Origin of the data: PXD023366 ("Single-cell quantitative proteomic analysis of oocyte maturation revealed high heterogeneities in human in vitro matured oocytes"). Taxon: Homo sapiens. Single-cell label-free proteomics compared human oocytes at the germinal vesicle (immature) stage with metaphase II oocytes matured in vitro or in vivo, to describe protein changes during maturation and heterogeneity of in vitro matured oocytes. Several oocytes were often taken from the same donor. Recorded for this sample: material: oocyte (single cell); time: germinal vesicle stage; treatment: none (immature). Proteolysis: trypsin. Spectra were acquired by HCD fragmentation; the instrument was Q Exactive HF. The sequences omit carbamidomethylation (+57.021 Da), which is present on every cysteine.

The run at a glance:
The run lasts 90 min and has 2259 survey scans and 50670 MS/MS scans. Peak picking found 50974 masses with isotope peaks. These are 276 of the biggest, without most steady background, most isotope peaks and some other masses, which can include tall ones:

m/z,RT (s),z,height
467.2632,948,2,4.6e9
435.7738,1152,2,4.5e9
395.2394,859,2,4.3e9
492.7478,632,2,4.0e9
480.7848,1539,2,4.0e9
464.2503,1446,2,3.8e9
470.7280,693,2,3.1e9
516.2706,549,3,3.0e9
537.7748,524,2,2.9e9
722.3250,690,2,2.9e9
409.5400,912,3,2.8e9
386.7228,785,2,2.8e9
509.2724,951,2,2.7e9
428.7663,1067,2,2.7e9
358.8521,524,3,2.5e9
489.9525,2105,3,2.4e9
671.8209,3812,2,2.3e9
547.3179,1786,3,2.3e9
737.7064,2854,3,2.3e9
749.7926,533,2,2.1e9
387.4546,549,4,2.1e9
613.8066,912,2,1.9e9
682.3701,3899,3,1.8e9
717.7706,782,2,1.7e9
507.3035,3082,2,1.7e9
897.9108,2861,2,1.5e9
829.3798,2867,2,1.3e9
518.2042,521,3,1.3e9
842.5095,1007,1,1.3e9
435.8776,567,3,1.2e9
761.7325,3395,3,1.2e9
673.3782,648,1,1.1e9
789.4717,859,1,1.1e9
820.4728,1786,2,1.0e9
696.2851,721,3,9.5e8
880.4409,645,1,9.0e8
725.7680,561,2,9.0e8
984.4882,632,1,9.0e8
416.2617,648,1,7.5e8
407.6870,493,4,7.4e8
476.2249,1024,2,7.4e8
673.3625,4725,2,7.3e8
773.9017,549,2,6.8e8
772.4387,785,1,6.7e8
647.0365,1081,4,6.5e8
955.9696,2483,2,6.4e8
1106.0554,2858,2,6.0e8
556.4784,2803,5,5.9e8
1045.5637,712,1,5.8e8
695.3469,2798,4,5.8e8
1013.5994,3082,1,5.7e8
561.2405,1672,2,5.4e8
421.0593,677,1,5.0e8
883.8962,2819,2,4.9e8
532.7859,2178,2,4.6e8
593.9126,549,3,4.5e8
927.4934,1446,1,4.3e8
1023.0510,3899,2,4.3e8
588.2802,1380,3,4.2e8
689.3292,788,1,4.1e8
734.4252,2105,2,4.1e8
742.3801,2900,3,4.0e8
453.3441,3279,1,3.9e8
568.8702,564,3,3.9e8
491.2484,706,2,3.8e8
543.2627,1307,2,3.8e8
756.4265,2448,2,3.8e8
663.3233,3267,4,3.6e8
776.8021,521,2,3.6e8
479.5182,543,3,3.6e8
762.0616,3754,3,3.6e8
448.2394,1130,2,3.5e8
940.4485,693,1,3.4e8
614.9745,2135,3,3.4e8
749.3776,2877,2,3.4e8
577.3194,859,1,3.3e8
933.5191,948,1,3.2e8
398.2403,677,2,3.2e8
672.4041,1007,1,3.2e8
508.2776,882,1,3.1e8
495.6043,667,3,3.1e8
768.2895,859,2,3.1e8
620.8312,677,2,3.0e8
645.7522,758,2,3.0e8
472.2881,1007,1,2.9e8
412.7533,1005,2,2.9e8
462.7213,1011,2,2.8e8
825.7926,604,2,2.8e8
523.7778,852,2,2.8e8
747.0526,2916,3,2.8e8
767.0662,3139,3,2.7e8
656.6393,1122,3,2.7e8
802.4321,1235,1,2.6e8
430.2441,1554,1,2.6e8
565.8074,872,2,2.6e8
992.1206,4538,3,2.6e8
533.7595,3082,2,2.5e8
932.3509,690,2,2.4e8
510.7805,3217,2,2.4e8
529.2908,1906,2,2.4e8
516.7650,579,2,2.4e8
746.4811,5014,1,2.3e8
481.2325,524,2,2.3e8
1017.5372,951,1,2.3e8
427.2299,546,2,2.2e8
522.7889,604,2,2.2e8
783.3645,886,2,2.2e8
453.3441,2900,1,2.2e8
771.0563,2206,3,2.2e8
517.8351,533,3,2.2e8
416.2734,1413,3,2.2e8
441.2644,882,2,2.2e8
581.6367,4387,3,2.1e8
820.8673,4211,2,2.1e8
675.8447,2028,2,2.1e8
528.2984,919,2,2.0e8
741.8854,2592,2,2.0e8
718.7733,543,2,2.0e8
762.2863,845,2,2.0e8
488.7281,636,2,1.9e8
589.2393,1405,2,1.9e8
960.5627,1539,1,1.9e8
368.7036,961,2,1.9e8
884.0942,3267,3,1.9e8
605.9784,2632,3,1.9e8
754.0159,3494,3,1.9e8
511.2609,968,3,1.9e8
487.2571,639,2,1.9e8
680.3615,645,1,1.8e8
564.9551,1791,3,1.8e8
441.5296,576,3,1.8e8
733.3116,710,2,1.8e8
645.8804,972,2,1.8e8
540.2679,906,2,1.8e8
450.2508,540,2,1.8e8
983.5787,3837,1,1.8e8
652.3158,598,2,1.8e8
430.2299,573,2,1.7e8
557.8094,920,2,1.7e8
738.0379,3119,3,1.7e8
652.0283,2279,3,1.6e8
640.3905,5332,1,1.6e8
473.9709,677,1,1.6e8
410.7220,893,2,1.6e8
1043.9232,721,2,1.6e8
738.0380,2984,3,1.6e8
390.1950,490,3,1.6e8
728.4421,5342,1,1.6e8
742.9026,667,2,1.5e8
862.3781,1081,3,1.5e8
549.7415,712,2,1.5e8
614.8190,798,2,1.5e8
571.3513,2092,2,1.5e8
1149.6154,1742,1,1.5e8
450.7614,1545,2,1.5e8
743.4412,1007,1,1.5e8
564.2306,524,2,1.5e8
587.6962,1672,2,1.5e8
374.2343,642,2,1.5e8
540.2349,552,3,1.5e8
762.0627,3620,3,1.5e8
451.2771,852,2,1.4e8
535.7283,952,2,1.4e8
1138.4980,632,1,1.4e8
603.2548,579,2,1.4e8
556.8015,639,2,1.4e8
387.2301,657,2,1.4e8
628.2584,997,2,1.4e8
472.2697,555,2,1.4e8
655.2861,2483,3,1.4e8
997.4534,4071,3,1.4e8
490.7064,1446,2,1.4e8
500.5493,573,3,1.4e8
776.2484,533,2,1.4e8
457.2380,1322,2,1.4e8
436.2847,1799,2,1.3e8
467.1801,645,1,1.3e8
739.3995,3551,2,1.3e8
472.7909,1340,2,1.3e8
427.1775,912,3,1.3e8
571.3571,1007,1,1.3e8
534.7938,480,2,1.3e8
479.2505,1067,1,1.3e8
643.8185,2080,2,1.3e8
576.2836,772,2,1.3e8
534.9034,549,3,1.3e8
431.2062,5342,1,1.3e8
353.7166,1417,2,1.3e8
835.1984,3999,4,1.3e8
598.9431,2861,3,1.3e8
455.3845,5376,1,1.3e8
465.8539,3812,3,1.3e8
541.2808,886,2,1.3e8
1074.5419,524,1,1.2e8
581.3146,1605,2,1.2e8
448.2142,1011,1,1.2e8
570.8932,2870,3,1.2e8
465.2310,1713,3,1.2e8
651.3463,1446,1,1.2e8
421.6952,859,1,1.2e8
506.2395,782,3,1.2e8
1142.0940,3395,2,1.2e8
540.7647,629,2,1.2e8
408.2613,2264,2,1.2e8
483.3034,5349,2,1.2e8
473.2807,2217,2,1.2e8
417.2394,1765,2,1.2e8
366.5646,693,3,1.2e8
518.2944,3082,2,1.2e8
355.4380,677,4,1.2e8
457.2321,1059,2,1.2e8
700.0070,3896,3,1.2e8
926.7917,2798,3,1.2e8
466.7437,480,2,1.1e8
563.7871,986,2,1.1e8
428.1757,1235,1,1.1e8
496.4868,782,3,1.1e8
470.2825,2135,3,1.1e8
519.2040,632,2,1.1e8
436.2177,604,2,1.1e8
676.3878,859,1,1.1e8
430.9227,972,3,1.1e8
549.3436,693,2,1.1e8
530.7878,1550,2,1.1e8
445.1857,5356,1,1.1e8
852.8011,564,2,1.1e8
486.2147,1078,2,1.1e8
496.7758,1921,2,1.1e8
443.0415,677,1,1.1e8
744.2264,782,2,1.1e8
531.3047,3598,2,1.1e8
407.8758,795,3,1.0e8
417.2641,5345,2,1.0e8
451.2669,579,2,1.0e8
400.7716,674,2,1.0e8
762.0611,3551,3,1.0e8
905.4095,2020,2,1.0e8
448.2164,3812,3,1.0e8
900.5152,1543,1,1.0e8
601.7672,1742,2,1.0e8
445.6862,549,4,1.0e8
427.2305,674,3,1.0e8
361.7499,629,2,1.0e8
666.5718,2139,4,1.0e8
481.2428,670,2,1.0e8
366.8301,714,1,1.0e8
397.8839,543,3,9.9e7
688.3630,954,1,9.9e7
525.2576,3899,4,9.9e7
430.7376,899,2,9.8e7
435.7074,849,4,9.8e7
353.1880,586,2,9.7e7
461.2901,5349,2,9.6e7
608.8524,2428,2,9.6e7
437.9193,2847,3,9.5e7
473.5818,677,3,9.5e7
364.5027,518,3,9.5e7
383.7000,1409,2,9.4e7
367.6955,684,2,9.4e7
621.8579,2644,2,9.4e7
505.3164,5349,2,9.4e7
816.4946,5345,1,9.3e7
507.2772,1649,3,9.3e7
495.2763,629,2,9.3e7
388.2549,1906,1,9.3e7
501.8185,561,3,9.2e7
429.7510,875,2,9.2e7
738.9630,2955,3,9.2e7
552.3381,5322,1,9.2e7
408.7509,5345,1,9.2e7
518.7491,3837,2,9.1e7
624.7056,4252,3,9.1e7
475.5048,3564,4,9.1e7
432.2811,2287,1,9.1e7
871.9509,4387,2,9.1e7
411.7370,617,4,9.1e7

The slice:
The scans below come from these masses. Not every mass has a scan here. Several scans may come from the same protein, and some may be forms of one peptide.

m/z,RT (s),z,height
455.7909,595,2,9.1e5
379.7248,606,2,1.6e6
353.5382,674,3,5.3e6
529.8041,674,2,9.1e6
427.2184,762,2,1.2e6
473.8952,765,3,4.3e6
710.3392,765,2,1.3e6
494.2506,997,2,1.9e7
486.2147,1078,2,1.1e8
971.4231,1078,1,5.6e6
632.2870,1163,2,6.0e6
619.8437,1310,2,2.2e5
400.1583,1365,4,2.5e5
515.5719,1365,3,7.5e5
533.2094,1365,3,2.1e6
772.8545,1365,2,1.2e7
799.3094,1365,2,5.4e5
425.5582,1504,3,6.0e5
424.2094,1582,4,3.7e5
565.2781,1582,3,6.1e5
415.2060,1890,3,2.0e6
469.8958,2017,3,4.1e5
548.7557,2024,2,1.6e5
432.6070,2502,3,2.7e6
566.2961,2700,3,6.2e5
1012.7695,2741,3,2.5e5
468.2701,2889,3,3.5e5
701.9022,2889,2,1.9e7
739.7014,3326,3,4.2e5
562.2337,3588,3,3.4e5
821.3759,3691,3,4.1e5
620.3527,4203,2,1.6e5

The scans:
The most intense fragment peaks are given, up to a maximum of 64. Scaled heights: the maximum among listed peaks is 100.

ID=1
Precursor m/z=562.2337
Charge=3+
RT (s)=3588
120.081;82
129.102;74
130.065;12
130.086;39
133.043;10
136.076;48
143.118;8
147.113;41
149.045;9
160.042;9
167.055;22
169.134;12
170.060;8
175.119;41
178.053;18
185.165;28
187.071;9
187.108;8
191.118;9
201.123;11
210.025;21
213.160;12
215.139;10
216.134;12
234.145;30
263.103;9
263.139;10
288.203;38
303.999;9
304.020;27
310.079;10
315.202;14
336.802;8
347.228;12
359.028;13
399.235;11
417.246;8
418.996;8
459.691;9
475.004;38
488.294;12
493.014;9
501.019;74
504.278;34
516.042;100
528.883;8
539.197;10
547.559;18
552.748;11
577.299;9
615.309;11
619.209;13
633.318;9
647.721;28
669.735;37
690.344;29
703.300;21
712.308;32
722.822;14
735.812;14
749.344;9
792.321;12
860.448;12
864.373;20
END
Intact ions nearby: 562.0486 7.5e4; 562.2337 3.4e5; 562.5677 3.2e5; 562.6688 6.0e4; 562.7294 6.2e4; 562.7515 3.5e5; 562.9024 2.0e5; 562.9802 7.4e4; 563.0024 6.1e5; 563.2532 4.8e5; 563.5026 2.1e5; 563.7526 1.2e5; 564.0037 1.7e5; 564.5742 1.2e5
Identified fragments:
147.113: y1
234.145: y2
347.228: y3
712.308: y13 2+
792.321: y14 2+
129.102: y1-H2O
130.086: y1-NH3
216.134: y2-H2O
703.300: y13-H2O 2+
120.081: imm. F
133.043: imm. C(cam)
Assignment: TCGFDFTGAVEDISK and a calcium ion in place of two protons (+37.947 Da), position not fixed by the fragments
Confidence: tentative, 40%
From: Aspartate aminotransferase, mitochondrial (GOT2, P00505), if the peptide is right

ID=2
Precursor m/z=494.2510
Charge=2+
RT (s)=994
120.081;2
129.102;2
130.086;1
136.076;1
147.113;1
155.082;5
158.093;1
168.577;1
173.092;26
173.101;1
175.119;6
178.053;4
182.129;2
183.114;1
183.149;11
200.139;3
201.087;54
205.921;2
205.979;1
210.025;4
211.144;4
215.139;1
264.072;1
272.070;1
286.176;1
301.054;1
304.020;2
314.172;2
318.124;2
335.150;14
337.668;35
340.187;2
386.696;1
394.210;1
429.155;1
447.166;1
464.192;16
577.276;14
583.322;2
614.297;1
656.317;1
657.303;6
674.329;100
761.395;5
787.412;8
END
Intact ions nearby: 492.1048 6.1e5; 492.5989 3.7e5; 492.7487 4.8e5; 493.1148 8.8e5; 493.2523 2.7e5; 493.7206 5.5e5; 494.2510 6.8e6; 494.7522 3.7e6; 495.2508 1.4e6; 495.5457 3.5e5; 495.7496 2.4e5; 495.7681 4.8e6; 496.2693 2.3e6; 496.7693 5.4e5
Identified fragments:
175.119: y1
335.150: y2
464.192: y3
577.276: y4
674.329: y5
337.668: y5 2+
787.412: y6
394.210: y6 2+
201.087: b2
314.172: b3
158.093: y1-NH3
318.124: y2-NH3
447.166: y3-NH3
656.317: y5-H2O
657.303: y5-NH3
173.092: a2
286.176: a3
183.149: int(IP-CO)
211.144: int(IP)
340.187: int(EIP)
Assignment: AEIPIECR
Confidence: confident, 99%
From: Zona pellucida sperm-binding protein 3 (ZP3, P21754)

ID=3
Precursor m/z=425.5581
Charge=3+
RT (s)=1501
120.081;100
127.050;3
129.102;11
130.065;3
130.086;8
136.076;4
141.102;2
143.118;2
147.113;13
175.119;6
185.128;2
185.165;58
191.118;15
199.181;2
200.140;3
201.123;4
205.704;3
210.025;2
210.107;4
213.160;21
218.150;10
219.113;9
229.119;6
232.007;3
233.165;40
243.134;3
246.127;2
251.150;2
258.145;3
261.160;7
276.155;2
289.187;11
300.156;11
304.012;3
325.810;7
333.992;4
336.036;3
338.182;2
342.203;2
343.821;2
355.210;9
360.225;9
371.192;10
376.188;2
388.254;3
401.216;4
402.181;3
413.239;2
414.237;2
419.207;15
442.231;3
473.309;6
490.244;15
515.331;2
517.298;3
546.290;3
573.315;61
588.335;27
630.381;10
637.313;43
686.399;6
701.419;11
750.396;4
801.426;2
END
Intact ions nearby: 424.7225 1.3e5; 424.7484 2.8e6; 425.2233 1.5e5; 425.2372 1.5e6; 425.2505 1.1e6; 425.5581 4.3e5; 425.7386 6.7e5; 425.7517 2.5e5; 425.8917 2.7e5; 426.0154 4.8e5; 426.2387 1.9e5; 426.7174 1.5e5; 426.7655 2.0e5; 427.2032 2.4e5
Identified fragments:
147.113: y1
276.155: y2
801.426: y6
401.216: y6 2+
129.102: y1-H2O
130.086: y1-NH3
258.145: y2-H2O
120.081: imm. F
Assignment: SCLLHQFIEK
Confidence: fairly confident, 85%
From: Ras-related protein Rab-4A (RAB4A, P20338)
Probable co-eluting peptide: VLFAPM[Oxidation]R, charge 2, m/z 425.24; its peaks: y1 175.119, b2 213.160, y3 419.207, y4 490.244, y5 637.313, y6 750.396

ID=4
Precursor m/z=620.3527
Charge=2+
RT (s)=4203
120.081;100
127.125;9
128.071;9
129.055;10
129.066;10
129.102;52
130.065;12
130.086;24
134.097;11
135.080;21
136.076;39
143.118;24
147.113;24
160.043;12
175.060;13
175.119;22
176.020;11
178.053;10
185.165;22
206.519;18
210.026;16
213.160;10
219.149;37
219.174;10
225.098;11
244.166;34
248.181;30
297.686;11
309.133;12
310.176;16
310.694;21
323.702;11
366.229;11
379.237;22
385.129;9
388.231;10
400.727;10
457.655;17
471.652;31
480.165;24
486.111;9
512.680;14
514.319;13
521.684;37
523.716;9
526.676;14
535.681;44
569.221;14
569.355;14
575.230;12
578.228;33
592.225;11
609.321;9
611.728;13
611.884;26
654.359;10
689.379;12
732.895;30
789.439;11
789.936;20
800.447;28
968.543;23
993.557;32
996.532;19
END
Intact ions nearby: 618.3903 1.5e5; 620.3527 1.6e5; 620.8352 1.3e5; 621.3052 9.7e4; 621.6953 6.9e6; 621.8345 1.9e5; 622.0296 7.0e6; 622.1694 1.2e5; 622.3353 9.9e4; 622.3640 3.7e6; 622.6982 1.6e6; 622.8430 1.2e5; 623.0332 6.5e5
Identified fragments: none
Assignment: unidentified

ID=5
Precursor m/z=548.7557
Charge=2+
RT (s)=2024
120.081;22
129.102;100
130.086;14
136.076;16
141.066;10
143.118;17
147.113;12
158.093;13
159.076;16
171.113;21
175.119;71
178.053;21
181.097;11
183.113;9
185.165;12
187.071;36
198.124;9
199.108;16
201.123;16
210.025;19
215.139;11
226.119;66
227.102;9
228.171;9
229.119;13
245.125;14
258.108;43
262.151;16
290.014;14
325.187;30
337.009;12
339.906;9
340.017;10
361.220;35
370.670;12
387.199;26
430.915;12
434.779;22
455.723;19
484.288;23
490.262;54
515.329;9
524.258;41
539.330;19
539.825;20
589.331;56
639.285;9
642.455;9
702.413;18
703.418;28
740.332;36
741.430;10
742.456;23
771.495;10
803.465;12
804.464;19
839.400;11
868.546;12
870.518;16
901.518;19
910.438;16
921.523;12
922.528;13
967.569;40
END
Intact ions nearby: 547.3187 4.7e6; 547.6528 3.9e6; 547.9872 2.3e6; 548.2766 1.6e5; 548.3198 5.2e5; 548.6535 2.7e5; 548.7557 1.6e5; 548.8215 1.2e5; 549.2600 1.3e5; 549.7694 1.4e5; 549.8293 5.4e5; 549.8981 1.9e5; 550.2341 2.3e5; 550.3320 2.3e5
Identified fragments:
175.119: y1
387.199: y3
524.258: y4
639.285: y5
740.332: y6
370.670: y6 2+
839.400: y7
910.438: y8
455.723: y8 2+
187.071: b2
258.108: b3
158.093: y1-NH3
159.076: a2
Assignment: GEAVTDHPDR
Confidence: confident, 99%
From: T-cell leukemia/lymphoma protein 1A (TCL1A, P56279)

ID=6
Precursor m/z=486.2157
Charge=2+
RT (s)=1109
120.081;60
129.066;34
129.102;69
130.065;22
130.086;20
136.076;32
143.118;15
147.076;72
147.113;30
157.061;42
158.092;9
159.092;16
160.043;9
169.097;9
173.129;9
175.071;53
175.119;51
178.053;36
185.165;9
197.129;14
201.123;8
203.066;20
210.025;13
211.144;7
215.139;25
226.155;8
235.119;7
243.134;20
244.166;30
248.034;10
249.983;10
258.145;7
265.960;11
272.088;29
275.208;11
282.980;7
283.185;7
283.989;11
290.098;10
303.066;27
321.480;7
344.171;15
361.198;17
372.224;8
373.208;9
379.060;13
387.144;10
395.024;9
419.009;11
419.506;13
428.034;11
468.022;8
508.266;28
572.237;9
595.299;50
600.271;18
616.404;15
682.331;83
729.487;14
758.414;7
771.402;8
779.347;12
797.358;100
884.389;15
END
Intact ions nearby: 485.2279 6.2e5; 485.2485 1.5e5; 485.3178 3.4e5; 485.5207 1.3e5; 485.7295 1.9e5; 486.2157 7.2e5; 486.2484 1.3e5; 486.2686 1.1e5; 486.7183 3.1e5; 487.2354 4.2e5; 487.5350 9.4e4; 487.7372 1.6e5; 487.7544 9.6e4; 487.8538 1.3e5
Identified fragments:
175.119: y1
361.198: y2
508.266: y3
595.299: y4
682.331: y5
797.358: y6
884.389: y7
175.071: b2
290.098: b3
158.092: y1-NH3
344.171: y2-NH3
779.347: y6-H2O
157.061: b2-H2O
272.088: b3-H2O
147.076: a2
203.066: int(SD)
120.081: imm. F
159.092: imm. W
Assignment: SSDSSFWR
Confidence: confident, 99%
From: T-cell leukemia/lymphoma protein 1A (TCL1A, P56279)

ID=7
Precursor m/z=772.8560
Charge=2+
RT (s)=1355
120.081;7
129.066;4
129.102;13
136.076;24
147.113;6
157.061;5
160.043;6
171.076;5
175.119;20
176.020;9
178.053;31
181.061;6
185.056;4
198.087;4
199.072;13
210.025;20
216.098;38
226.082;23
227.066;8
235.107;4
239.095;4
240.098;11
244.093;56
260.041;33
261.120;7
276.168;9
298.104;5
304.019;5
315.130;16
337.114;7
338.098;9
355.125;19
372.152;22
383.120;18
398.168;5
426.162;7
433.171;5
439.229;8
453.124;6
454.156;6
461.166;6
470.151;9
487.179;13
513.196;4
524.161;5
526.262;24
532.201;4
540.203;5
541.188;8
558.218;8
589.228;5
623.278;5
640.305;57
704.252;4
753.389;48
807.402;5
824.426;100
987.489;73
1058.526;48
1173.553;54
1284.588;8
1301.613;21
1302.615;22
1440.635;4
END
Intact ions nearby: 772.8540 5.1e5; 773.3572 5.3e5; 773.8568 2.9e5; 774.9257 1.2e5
Identified fragments:
175.119: y1
276.168: y2
439.229: y3
526.262: y4
640.305: y5
753.389: y6
824.426: y7
987.489: y8
1058.526: y9
1173.553: y10
1301.613: y11
244.093: b2
372.152: b3
487.179: b4
558.218: b5
623.278: y5-NH3
807.402: y7-NH3
1284.588: y11-NH3
226.082: b2-H2O
227.066: b2-NH3
355.125: b3-NH3
470.151: b4-NH3
540.203: b5-H2O
541.188: b5-NH3
704.252: b6-NH3
216.098: a2
235.107: int(AY)
315.130: int(QDA)
136.076: imm. Y
1302.615: y11 iso1
Assignment: NEQDAYAINSYTR
Confidence: confident, 99%
From: Acetyl-CoA acetyltransferase, mitochondrial (ACAT1, P24752)

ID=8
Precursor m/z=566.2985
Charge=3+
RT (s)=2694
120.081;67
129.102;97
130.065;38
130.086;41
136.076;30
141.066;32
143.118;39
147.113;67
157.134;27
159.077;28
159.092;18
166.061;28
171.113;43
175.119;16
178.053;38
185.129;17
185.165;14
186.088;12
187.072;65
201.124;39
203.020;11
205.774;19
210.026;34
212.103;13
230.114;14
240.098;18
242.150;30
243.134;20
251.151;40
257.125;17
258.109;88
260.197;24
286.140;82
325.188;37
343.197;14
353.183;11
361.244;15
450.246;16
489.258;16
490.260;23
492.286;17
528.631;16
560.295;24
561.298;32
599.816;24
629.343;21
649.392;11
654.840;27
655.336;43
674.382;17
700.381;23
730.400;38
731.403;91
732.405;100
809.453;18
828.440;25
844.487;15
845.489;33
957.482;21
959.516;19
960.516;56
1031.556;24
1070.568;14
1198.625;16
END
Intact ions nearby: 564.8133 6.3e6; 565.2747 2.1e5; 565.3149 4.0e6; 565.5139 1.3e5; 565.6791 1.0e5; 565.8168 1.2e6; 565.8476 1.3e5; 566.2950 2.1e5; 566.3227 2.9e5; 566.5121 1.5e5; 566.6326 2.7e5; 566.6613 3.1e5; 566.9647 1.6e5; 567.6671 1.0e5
Identified fragments:
147.113: y1
260.197: y2
361.244: y3
492.286: y4
629.343: y5
700.381: y6
828.440: y7
957.482: y8
1070.568: y9
1198.625: y11
599.816: y11 2+
187.072: b2
258.109: b3
129.102: y1-H2O
130.086: y1-NH3
654.840: y12-H2O 2+
655.336: y12-NH3 2+
240.098: b3-H2O
353.183: b4-H2O
159.077: a2
230.114: a3
560.295: parent-H2O 3+
242.150: int(GAL)
257.125: int(QGA)
Assignment: ADALQGALEQAHMTLK
Confidence: confident, 99%
From: Centrosome-associated protein CEP250 (CEP250, Q9BV73)

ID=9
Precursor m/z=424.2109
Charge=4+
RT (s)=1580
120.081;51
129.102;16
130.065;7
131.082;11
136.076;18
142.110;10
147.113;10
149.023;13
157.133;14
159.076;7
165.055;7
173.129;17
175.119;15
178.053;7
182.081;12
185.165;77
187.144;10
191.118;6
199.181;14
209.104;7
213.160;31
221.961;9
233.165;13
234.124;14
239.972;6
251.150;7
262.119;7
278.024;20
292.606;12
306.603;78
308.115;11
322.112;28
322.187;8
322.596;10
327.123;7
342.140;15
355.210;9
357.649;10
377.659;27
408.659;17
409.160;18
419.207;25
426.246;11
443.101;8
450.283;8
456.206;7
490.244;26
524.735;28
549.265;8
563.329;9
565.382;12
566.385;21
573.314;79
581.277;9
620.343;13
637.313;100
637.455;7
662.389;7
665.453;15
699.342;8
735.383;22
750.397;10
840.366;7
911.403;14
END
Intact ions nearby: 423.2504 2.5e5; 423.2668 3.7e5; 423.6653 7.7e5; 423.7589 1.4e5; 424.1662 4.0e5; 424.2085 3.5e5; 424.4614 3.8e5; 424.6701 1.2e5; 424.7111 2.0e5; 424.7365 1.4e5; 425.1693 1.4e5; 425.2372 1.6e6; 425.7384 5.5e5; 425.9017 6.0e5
Identified fragments:
175.119: y1
322.187: y2
450.283: y3
840.366: y6
911.403: y7
456.206: y7 2+
524.735: y8 2+
581.277: y9 2+
159.076: b2
131.082: a2
120.081: imm. F
Assignment: GTINFLHADCDKFR
Confidence: fairly confident, 90%
From: Endoplasmic reticulum resident protein 44 (ERP44, Q9BS26)

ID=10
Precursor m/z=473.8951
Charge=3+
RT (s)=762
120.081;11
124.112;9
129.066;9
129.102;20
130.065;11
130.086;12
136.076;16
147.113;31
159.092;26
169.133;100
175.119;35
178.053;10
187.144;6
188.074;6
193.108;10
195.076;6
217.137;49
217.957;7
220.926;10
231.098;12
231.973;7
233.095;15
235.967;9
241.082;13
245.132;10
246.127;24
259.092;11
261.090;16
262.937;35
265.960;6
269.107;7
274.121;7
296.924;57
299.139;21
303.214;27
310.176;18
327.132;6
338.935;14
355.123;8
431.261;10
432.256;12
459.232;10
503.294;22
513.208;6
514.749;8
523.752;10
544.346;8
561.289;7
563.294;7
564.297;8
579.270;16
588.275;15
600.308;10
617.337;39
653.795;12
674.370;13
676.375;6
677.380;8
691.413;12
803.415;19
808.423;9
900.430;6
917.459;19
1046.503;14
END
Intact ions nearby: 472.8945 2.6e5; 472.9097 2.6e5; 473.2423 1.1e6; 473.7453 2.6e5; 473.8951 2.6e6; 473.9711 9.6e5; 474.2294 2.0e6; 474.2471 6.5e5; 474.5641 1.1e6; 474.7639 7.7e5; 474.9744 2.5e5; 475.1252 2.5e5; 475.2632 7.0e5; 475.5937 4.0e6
Identified fragments:
175.119: y1
303.214: y2
432.256: y3
503.294: y4
617.337: y5
803.415: y6
917.459: y7
459.232: y7 2+
1046.503: y8
523.752: y8 2+
588.275: y9 2+
653.795: y10 2+
245.132: b2
600.308: y5-NH3
900.430: y7-NH3
514.749: y8-H2O 2+
579.270: y9-H2O 2+
217.137: a2
159.092: imm. W
Assignment: LMEENWNAEKR
Confidence: confident, 99%
From: Zona pellucida sperm-binding protein 3 (ZP3, P21754)

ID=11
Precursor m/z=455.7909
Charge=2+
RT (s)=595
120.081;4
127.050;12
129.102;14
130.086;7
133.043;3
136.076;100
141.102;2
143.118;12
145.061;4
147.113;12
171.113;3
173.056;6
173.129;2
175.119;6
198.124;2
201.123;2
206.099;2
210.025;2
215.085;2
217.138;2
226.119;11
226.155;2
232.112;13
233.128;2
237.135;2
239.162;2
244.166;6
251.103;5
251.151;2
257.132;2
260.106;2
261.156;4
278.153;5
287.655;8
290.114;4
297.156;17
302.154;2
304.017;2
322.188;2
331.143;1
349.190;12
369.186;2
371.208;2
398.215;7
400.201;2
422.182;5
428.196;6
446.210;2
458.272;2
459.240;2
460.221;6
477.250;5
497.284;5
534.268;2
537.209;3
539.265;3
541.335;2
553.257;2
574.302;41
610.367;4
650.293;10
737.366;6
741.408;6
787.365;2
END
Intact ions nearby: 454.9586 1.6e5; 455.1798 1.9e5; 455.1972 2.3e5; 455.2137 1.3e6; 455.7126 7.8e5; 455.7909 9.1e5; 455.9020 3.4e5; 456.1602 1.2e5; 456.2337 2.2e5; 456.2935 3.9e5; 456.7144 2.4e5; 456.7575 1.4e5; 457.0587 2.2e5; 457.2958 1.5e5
Identified fragments:
147.113: y1
244.166: y2
541.335: y5
129.102: y1-H2O
130.086: y1-NH3
226.155: y2-H2O
Assignment: KQLPSIPK
Confidence: fairly confident, 90%
From: AKT-interacting protein (AKTIP, Q9H8T0)
Probable co-eluting peptide: GLMLVHNK, charge 2, m/z 456.26; its peaks: b2 171.113, y2 261.156, b3 302.154, y3 398.215, y4 497.284, y5 610.367, y6 741.408

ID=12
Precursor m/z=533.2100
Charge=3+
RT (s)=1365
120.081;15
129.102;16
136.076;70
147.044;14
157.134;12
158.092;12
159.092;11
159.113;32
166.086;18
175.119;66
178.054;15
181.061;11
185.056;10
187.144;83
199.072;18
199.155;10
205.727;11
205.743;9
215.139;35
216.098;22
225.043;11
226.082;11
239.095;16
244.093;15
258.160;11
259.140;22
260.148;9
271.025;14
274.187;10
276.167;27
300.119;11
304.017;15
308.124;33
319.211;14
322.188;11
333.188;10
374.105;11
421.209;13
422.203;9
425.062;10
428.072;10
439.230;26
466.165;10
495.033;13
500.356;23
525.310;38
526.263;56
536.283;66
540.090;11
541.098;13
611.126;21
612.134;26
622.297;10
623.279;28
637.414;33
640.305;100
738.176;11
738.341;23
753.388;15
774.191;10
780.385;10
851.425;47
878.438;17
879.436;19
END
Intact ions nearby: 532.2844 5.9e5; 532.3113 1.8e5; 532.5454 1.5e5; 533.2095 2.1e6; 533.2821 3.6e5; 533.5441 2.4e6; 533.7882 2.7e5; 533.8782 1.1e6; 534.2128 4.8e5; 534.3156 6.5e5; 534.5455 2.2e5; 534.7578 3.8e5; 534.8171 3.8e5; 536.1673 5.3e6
Against scan 7, this peptide measures about 52.91 Da heavier. Recurring here: scan 7's b2, y1, y2, y3, y4, y5 and y6. Shifted by that mass: that scan's b4 to 540.090, b5 to 611.126.
Identified fragments:
175.119: y1
276.167: y2
439.230: y3
526.263: y4
640.305: y5
753.388: y6
244.093: b2
540.090: b4
611.126: b5
774.191: b6
158.092: y1-NH3
258.160: y2-H2O
259.140: y2-NH3
422.203: y3-NH3
622.297: y5-H2O
623.279: y5-NH3
226.082: b2-H2O
216.098: a2
136.076: imm. Y
Assignment: NEQDAYAINSYTR + an iron(III) ion in place of three protons (+52.911 Da) (site open)
Confidence: fairly confident, 90%
From: Acetyl-CoA acetyltransferase, mitochondrial (ACAT1, P24752)

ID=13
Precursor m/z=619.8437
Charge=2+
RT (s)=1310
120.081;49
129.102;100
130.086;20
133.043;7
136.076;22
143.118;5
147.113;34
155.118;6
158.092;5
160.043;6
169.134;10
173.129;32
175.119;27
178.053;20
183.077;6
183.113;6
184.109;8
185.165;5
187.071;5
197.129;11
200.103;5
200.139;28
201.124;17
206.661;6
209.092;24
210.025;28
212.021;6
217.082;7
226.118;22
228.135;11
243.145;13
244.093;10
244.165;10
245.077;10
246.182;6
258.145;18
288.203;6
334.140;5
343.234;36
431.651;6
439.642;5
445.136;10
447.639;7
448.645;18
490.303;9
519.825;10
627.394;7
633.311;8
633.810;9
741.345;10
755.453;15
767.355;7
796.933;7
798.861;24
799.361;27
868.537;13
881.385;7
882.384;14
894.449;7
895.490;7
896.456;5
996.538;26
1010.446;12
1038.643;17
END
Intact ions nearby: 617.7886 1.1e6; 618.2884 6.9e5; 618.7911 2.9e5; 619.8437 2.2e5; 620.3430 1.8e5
Identified fragments:
147.113: y1
246.182: y2
343.234: y3
490.303: y4
895.490: y7
996.538: y8
243.145: b2
896.456: b7
129.102: y1-H2O
130.086: y1-NH3
226.118: b2-NH3
120.081: imm. F
136.076: imm. Y
Assignment: NKTELYFPVK
Confidence: confident, 99%
From: Histone H2B.N (H2BN1, P0DW85)

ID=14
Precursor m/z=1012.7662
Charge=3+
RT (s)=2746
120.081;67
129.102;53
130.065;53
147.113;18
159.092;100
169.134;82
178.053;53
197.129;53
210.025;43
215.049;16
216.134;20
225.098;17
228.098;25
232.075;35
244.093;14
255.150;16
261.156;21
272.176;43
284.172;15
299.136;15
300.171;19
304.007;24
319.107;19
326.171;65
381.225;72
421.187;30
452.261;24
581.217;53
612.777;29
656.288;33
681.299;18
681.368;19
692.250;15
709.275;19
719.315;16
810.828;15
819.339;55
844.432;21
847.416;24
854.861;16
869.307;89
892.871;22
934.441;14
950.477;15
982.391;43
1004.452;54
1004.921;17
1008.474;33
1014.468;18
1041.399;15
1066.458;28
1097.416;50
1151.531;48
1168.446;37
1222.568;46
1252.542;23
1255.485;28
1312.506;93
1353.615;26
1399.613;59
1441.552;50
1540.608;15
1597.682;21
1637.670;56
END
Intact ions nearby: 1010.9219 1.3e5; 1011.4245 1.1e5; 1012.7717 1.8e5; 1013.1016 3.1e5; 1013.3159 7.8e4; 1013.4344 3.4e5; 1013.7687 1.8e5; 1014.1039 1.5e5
Identified fragments:
147.113: y1
261.156: y2
421.187: y3
581.217: y4
709.275: y5
869.307: y6
982.391: y7
1097.416: y8
1168.446: y9
1255.485: y10
1312.506: y11
1441.552: y12
1540.608: y13
1637.670: y14
819.339: y14 2+
892.871: y15 2+
232.075: b2
319.107: b3
681.299: b6
1066.458: b10
1252.542: b11
1399.613: b12
129.102: y1-H2O
692.250: y5-NH3
810.828: y14-NH3 2+
169.134: int(PV-CO)
197.129: int(PV)
216.134: int(SK)
299.136: int(PSN)
326.171: int(PVE)
719.315: int(PSNSWF)
120.081: imm. F
159.092: imm. W
Assignment: ACSFSKPSNSWFPVEGSADICQCCNK
Confidence: confident, 99%
From: Zona pellucida sperm-binding protein 3 (ZP3, P21754)

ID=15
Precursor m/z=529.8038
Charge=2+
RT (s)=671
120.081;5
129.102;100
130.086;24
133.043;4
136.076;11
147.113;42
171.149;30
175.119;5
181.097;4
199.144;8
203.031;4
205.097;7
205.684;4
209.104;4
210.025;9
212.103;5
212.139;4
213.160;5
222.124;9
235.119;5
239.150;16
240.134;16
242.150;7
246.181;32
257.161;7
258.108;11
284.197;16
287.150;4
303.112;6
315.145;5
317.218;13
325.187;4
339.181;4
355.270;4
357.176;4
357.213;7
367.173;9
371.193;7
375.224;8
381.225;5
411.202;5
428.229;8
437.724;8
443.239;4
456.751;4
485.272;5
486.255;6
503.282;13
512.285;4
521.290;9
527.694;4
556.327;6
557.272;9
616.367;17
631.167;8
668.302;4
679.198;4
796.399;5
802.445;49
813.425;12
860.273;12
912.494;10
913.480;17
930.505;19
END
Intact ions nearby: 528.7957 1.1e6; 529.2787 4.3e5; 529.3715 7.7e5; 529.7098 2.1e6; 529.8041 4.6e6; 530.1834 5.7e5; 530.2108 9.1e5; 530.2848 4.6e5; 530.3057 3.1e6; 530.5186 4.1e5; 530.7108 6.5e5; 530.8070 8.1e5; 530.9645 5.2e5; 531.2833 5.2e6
Identified fragments:
147.113: y1
246.181: y2
375.224: y3
503.282: y4
616.367: y5
802.445: y6
930.505: y7
257.161: b2
443.239: b3
556.327: b4
813.425: b6
912.494: b7
456.751: b7 2+
129.102: y1-H2O
130.086: y1-NH3
357.213: y3-H2O
485.272: y4-H2O
486.255: y4-NH3
913.480: y7-NH3
239.150: b2-H2O
240.134: b2-NH3
796.399: b6-NH3
521.290: parent-NH3 2+
242.150: int(LQ)
258.108: int(QE)
287.150: int(QW-CO)
315.145: int(QW)
357.176: int(QEV)
371.193: int(LQE)
428.229: int(QWL)
557.272: int(WLQE)
Assignment: KQWLQEVK
Confidence: confident, 99%
From: Aspartate aminotransferase, mitochondrial (GOT2, P00505)

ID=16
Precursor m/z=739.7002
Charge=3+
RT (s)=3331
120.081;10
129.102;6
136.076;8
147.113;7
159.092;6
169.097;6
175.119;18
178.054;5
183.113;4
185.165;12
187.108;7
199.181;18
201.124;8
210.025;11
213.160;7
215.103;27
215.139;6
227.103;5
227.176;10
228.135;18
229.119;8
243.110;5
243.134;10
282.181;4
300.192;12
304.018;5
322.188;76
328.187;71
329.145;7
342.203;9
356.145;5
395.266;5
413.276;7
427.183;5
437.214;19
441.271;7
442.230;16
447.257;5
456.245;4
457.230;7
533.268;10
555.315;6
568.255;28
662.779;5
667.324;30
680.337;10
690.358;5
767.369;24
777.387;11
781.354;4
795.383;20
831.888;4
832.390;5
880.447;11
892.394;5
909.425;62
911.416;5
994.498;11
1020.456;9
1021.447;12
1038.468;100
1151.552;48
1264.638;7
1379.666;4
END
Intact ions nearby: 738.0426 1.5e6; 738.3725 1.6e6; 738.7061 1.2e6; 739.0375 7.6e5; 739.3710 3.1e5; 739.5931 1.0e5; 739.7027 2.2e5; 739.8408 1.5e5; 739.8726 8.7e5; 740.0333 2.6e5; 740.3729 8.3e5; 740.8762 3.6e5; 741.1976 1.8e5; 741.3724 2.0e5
Identified fragments:
175.119: y1
533.268: y5
680.337: y6
767.369: y7
880.447: y8
994.498: y9
831.888: y15 2+
228.135: b2
442.230: b4
555.315: b5
120.081: imm. F
832.390: y15 2+ iso1
Assignment: INVDIPEEANQNLSFGATER
Confidence: fairly confident, 90%
From: Leucine-rich repeat-containing protein 40 (LRRC40, Q9H9A6)
Probable co-eluting peptide: VDIIENQVMDFR, charge 2, m/z 739.87; its peaks: b2 215.103, y2 322.188, b3 328.187, y3 437.214, b4 441.271, y4 568.255, y5 667.324, y6 795.383, y7 909.425, y8 1038.468, y9 1151.552, y10 1264.638, y11 1379.666

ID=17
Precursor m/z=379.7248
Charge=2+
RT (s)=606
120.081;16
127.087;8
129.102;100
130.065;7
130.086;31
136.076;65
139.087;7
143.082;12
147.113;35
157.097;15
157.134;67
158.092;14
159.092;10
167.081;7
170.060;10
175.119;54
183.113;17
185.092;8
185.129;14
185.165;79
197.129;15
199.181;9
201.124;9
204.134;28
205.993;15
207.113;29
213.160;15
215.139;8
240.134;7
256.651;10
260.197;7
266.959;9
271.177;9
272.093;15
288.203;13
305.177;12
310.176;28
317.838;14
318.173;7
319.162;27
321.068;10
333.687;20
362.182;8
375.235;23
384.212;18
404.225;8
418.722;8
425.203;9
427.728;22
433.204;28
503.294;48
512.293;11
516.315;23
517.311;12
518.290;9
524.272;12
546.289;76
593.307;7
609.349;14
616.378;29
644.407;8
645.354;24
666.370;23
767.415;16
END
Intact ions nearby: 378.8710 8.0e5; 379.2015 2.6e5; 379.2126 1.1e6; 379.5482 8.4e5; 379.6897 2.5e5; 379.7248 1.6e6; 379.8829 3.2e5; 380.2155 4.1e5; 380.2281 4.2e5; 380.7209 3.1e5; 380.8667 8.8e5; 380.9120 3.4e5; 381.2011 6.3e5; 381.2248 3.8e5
Identified fragments:
147.113: y1
204.134: y2
319.162: y3
433.204: y4
546.289: y5
645.354: y6
213.160: b2
129.102: y1-H2O
130.086: y1-NH3
185.165: a2
Assignment: LVINDGK
Confidence: confident, 99%
From: Adenosine 5'-monophosphoramidase HINT2 (HINT2, Q9BX68)

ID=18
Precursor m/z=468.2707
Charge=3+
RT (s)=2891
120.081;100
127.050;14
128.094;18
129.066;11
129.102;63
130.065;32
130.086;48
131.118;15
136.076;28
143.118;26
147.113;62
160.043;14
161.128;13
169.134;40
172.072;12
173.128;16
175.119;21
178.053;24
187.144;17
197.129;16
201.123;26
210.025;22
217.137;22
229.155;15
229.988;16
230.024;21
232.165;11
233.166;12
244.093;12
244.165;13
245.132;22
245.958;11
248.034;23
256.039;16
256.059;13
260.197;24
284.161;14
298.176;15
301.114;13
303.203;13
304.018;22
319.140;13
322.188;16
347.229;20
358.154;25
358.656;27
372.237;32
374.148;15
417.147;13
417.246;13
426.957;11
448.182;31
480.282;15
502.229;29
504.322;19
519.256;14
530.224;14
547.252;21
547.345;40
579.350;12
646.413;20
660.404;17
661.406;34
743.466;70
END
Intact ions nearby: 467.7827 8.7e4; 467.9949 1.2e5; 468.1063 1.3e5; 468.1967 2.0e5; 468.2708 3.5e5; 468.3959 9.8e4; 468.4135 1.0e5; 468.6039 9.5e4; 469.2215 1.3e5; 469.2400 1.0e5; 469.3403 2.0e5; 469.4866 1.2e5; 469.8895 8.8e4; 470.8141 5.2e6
Identified fragments:
147.113: y1
347.229: y3
547.345: y5
646.413: y6
743.466: y7
372.237: y7 2+
319.140: b3
448.182: b4
547.252: b5
129.102: y1-H2O
130.086: y1-NH3
229.155: y2-NH3
530.224: b5-NH3
519.256: a5
298.176: int(PVT)
301.114: int(GNE)
120.081: imm. F
Assignment: FGNEVIPVTVTVK
Confidence: confident, 99%
From: Acetyl-CoA acetyltransferase, mitochondrial (ACAT1, P24752)

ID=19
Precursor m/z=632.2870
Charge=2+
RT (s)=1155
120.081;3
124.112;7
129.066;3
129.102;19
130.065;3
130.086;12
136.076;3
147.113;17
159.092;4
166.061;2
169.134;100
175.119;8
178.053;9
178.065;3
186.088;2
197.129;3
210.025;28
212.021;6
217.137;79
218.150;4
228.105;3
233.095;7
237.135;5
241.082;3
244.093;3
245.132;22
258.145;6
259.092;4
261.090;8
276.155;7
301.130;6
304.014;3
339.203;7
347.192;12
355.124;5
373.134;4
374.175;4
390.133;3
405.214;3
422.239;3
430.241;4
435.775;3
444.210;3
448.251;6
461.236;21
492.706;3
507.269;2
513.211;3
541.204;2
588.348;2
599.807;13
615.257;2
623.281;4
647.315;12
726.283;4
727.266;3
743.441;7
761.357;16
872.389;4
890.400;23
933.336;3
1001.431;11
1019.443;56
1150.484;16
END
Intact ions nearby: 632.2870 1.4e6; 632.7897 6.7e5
Relative to scan 10, this peptide measures about 156.10 Da lighter. Shared peaks include scan 10's b2. Moved by the same mass: that scan's y2 to 147.113 (y1 here), y3 to 276.155 (y2 here), y4 to 347.192 (y3 here), y5 to 461.236 (y4 here), y6 to 647.315 (y5 here).
Identified fragments:
147.113: y1
276.155: y2
347.192: y3
461.236: y4
647.315: y5
761.357: y6
890.400: y7
1019.443: y8
1150.484: y9
245.132: b2
374.175: b3
129.102: y1-H2O
130.086: y1-NH3
258.145: y2-H2O
444.210: y4-NH3
872.389: y7-H2O
1001.431: y8-H2O
217.137: a2
623.281: parent-H2O 2+
186.088: int(NA)
233.095: int(ME-CO)
241.082: int(EE-H2O)
244.093: int(EN)
259.092: int(EE)
261.090: int(ME)
301.130: int(NW)
355.124: int(EEN-H2O)
373.134: int(EEN)
390.133: int(MEE)
159.092: imm. W
Assignment: LMEENWNAEK
Confidence: confident, 99%
From: Zona pellucida sperm-binding protein 3 (ZP3, P21754)

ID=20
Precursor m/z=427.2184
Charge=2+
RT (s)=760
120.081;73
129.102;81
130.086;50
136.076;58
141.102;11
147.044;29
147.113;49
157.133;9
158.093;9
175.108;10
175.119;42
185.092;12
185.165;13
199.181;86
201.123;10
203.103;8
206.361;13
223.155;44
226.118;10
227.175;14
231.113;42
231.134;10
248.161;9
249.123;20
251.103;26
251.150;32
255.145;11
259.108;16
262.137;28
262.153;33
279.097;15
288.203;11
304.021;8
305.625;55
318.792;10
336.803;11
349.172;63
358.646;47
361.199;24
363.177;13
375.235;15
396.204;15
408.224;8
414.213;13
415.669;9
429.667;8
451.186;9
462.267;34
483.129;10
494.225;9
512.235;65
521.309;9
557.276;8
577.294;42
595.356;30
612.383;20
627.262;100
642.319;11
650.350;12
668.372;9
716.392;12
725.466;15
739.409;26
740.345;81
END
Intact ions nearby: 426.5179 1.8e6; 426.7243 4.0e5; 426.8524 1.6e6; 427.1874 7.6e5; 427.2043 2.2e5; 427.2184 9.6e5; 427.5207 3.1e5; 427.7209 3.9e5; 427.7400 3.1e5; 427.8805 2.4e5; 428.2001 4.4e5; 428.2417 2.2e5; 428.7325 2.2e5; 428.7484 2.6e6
Identified fragments:
147.113: y1
262.137: y2
349.172: y3
512.235: y4
627.262: y5
740.345: y6
227.175: b2
129.102: y1-H2O
130.086: y1-NH3
494.225: y4-H2O
199.181: a2
136.076: imm. Y
Assignment: ILDYSDK
Confidence: confident, 99%
From: Leucine-rich repeat-containing protein 40 (LRRC40, Q9H9A6)

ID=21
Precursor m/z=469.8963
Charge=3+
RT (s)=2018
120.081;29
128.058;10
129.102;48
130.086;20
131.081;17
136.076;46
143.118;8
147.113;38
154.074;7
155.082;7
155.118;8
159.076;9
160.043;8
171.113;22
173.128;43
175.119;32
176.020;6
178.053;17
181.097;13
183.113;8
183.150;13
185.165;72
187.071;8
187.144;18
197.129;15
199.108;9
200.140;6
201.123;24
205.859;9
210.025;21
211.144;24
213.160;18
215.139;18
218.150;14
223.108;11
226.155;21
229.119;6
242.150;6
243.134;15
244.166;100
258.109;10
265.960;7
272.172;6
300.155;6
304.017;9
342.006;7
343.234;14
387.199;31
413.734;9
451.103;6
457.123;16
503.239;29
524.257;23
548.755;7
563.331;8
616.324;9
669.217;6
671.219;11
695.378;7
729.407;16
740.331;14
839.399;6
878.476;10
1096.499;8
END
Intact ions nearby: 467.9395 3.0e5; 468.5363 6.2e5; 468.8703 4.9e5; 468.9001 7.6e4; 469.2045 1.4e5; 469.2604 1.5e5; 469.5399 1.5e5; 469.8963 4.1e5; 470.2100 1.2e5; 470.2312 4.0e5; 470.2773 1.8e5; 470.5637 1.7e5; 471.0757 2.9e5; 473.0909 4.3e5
Relative to scan 5, the neutral mass is about 311.17 Da heavier. Shared peaks include that scan's y1, y3, y4, y6 and y7.
Identified fragments:
175.119: y1
387.199: y3
524.257: y4
740.331: y6
839.399: y7
1096.499: y10
548.755: y10 2+
199.108: b2
181.097: b2-H2O
171.113: a2
Assignment: PTLGEAVTDHPDR
Confidence: leaning, 80%
From: T-cell leukemia/lymphoma protein 1A (TCL1A, P56279), if the peptide is right

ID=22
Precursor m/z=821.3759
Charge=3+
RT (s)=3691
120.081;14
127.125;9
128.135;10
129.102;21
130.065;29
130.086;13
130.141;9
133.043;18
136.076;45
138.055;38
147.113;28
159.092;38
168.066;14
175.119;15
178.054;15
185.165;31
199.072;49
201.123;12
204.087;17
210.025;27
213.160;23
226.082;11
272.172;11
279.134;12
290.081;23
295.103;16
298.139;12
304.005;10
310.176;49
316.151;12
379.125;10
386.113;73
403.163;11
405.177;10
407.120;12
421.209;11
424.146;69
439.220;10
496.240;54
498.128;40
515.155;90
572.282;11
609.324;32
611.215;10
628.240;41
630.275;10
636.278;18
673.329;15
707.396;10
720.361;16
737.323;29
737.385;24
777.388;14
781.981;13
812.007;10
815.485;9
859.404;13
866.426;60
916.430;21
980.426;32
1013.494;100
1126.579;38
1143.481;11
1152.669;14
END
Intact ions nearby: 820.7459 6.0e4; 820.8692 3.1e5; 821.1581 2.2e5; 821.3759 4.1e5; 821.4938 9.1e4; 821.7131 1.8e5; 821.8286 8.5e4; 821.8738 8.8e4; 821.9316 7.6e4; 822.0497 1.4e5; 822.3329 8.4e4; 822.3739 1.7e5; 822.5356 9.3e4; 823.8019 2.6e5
Identified fragments:
175.119: y1
636.278: y5
737.323: y6
980.426: y8
1143.481: y9
213.160: b2
572.282: y5-CH4SO
673.329: y6-CH4SO
859.404: y7-CH4SO
916.430: y8-CH4SO
185.165: a2
133.043: imm. C(cam)
136.076: imm. Y
159.092: imm. W
Assignment: LVTSPCCIVTSTYGWTANM[Oxidation]ER
Confidence: fairly confident, 90%
From: Heat shock protein HSP 90-alpha (HSP90AA1, P07900)

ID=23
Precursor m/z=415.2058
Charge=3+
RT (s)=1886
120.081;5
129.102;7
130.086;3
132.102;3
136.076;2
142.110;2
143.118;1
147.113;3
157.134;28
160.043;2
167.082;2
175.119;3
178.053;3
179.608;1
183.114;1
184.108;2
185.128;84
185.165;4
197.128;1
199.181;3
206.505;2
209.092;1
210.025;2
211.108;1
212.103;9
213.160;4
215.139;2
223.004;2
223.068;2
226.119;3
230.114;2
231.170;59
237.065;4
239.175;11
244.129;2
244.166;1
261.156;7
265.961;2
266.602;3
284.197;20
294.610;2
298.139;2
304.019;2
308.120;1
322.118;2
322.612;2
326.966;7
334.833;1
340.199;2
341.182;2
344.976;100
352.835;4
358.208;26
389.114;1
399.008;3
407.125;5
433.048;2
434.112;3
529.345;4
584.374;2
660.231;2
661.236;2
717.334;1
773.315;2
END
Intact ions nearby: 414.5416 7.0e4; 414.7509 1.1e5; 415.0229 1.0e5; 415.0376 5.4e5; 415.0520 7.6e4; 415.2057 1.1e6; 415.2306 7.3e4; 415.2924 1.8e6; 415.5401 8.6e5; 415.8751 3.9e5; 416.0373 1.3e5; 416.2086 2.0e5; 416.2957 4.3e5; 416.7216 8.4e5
Identified fragments:
147.113: y1
261.156: y2
358.208: y3
179.608: y3 2+
584.374: y5
660.231: b5
773.315: b6
129.102: y1-H2O
130.086: y1-NH3
244.129: y2-NH3
340.199: y3-H2O
341.182: y3-NH3
Assignment: ELHINLIPNK and an iron(III) ion in place of three protons (+52.911 Da), position not fixed by the fragments
Confidence: tentative, 40%
From: Heat shock protein HSP 90-alpha (HSP90AA1, P07900) (or a close relative), if the peptide is right

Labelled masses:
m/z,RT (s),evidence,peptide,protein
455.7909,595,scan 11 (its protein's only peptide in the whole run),KQLPSIPK,AKTIP (rests on one peptide)
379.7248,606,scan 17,LVINDGK,HINT2
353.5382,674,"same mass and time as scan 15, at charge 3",KQWLQEVK,GOT2
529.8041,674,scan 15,KQWLQEVK,GOT2
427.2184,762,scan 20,ILDYSDK,LRRC40
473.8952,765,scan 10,LMEENWNAEKR,ZP3
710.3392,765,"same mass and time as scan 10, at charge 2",LMEENWNAEKR,ZP3
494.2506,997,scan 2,AEIPIECR,ZP3
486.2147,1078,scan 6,SSDSSFWR,TCL1A
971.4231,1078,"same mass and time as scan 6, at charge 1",SSDSSFWR,TCL1A
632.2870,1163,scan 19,LMEENWNAEK,ZP3
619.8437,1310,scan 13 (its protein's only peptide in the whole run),NKTELYFPVK,H2BN1 (rests on one peptide)
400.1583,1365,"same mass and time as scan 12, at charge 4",NEQDAYAINSYTR + an iron(III) ion in place of three protons (+52.911 Da) (site open),ACAT1
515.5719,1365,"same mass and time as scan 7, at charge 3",NEQDAYAINSYTR,ACAT1
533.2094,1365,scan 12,NEQDAYAINSYTR with an iron(III) ion in place of three protons (+52.911 Da); the site is not settled,ACAT1
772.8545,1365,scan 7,NEQDAYAINSYTR,ACAT1
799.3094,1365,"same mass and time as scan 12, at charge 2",NEQDAYAINSYTR with an iron(III) ion in place of three protons (+52.911 Da) (unlocalised),ACAT1
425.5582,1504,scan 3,SCLLHQFIEK,RAB4A
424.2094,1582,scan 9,GTINFLHADCDKFR,ERP44
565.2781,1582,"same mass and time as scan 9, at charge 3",GTINFLHADCDKFR,ERP44
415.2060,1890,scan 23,ELHINLIPNK + an iron(III) ion in place of three protons (+52.911 Da) (site open) (only a guess),"HSP90AA1 (or a close relative), if the peptide is right"
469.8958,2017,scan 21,PTLGEAVTDHPDR (uncertain),"TCL1A, if the peptide is right"
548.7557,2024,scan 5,GEAVTDHPDR,TCL1A
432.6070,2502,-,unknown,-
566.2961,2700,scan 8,ADALQGALEQAHMTLK,CEP250
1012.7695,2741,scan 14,ACSFSKPSNSWFPVEGSADICQCCNK,ZP3
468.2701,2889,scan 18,FGNEVIPVTVTVK,ACAT1
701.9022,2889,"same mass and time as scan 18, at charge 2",FGNEVIPVTVTVK,ACAT1
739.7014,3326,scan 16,INVDIPEEANQNLSFGATER,LRRC40
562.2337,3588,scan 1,TCGFDFTGAVEDISK with a calcium ion in place of two protons (+37.947 Da) (unlocalised) (only a guess),"GOT2, if the peptide is right"
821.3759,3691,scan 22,LVTSPCCIVTSTYGWTANM[Oxidation]ER,HSP90AA1
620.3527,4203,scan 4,unknown,-

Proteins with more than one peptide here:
- Scans 2, 10, 14 and 19: 4 peptides of Zona pellucida sperm-binding protein 3 (ZP3, P21754). These scans cover residues 134-141, 176-186 and 299-324 of its 424 residues.
- Scans 5 and 6: 2 peptides of T-cell leukemia/lymphoma protein 1A (TCL1A, P56279). These scans cover residues 8-17 and 86-93 of its 114 residues. Scan 21 may belong here too.
- Scans 7, 12 and 18: 2 peptides of Acetyl-CoA acetyltransferase, mitochondrial (ACAT1, P24752). These scans cover residues 209-221 and 231-243 of its 427 residues.
- Scans 16 and 20: 2 peptides of Leucine-rich repeat-containing protein 40 (LRRC40, Q9H9A6). These scans cover residues 58-77 and 403-409 of its 602 residues.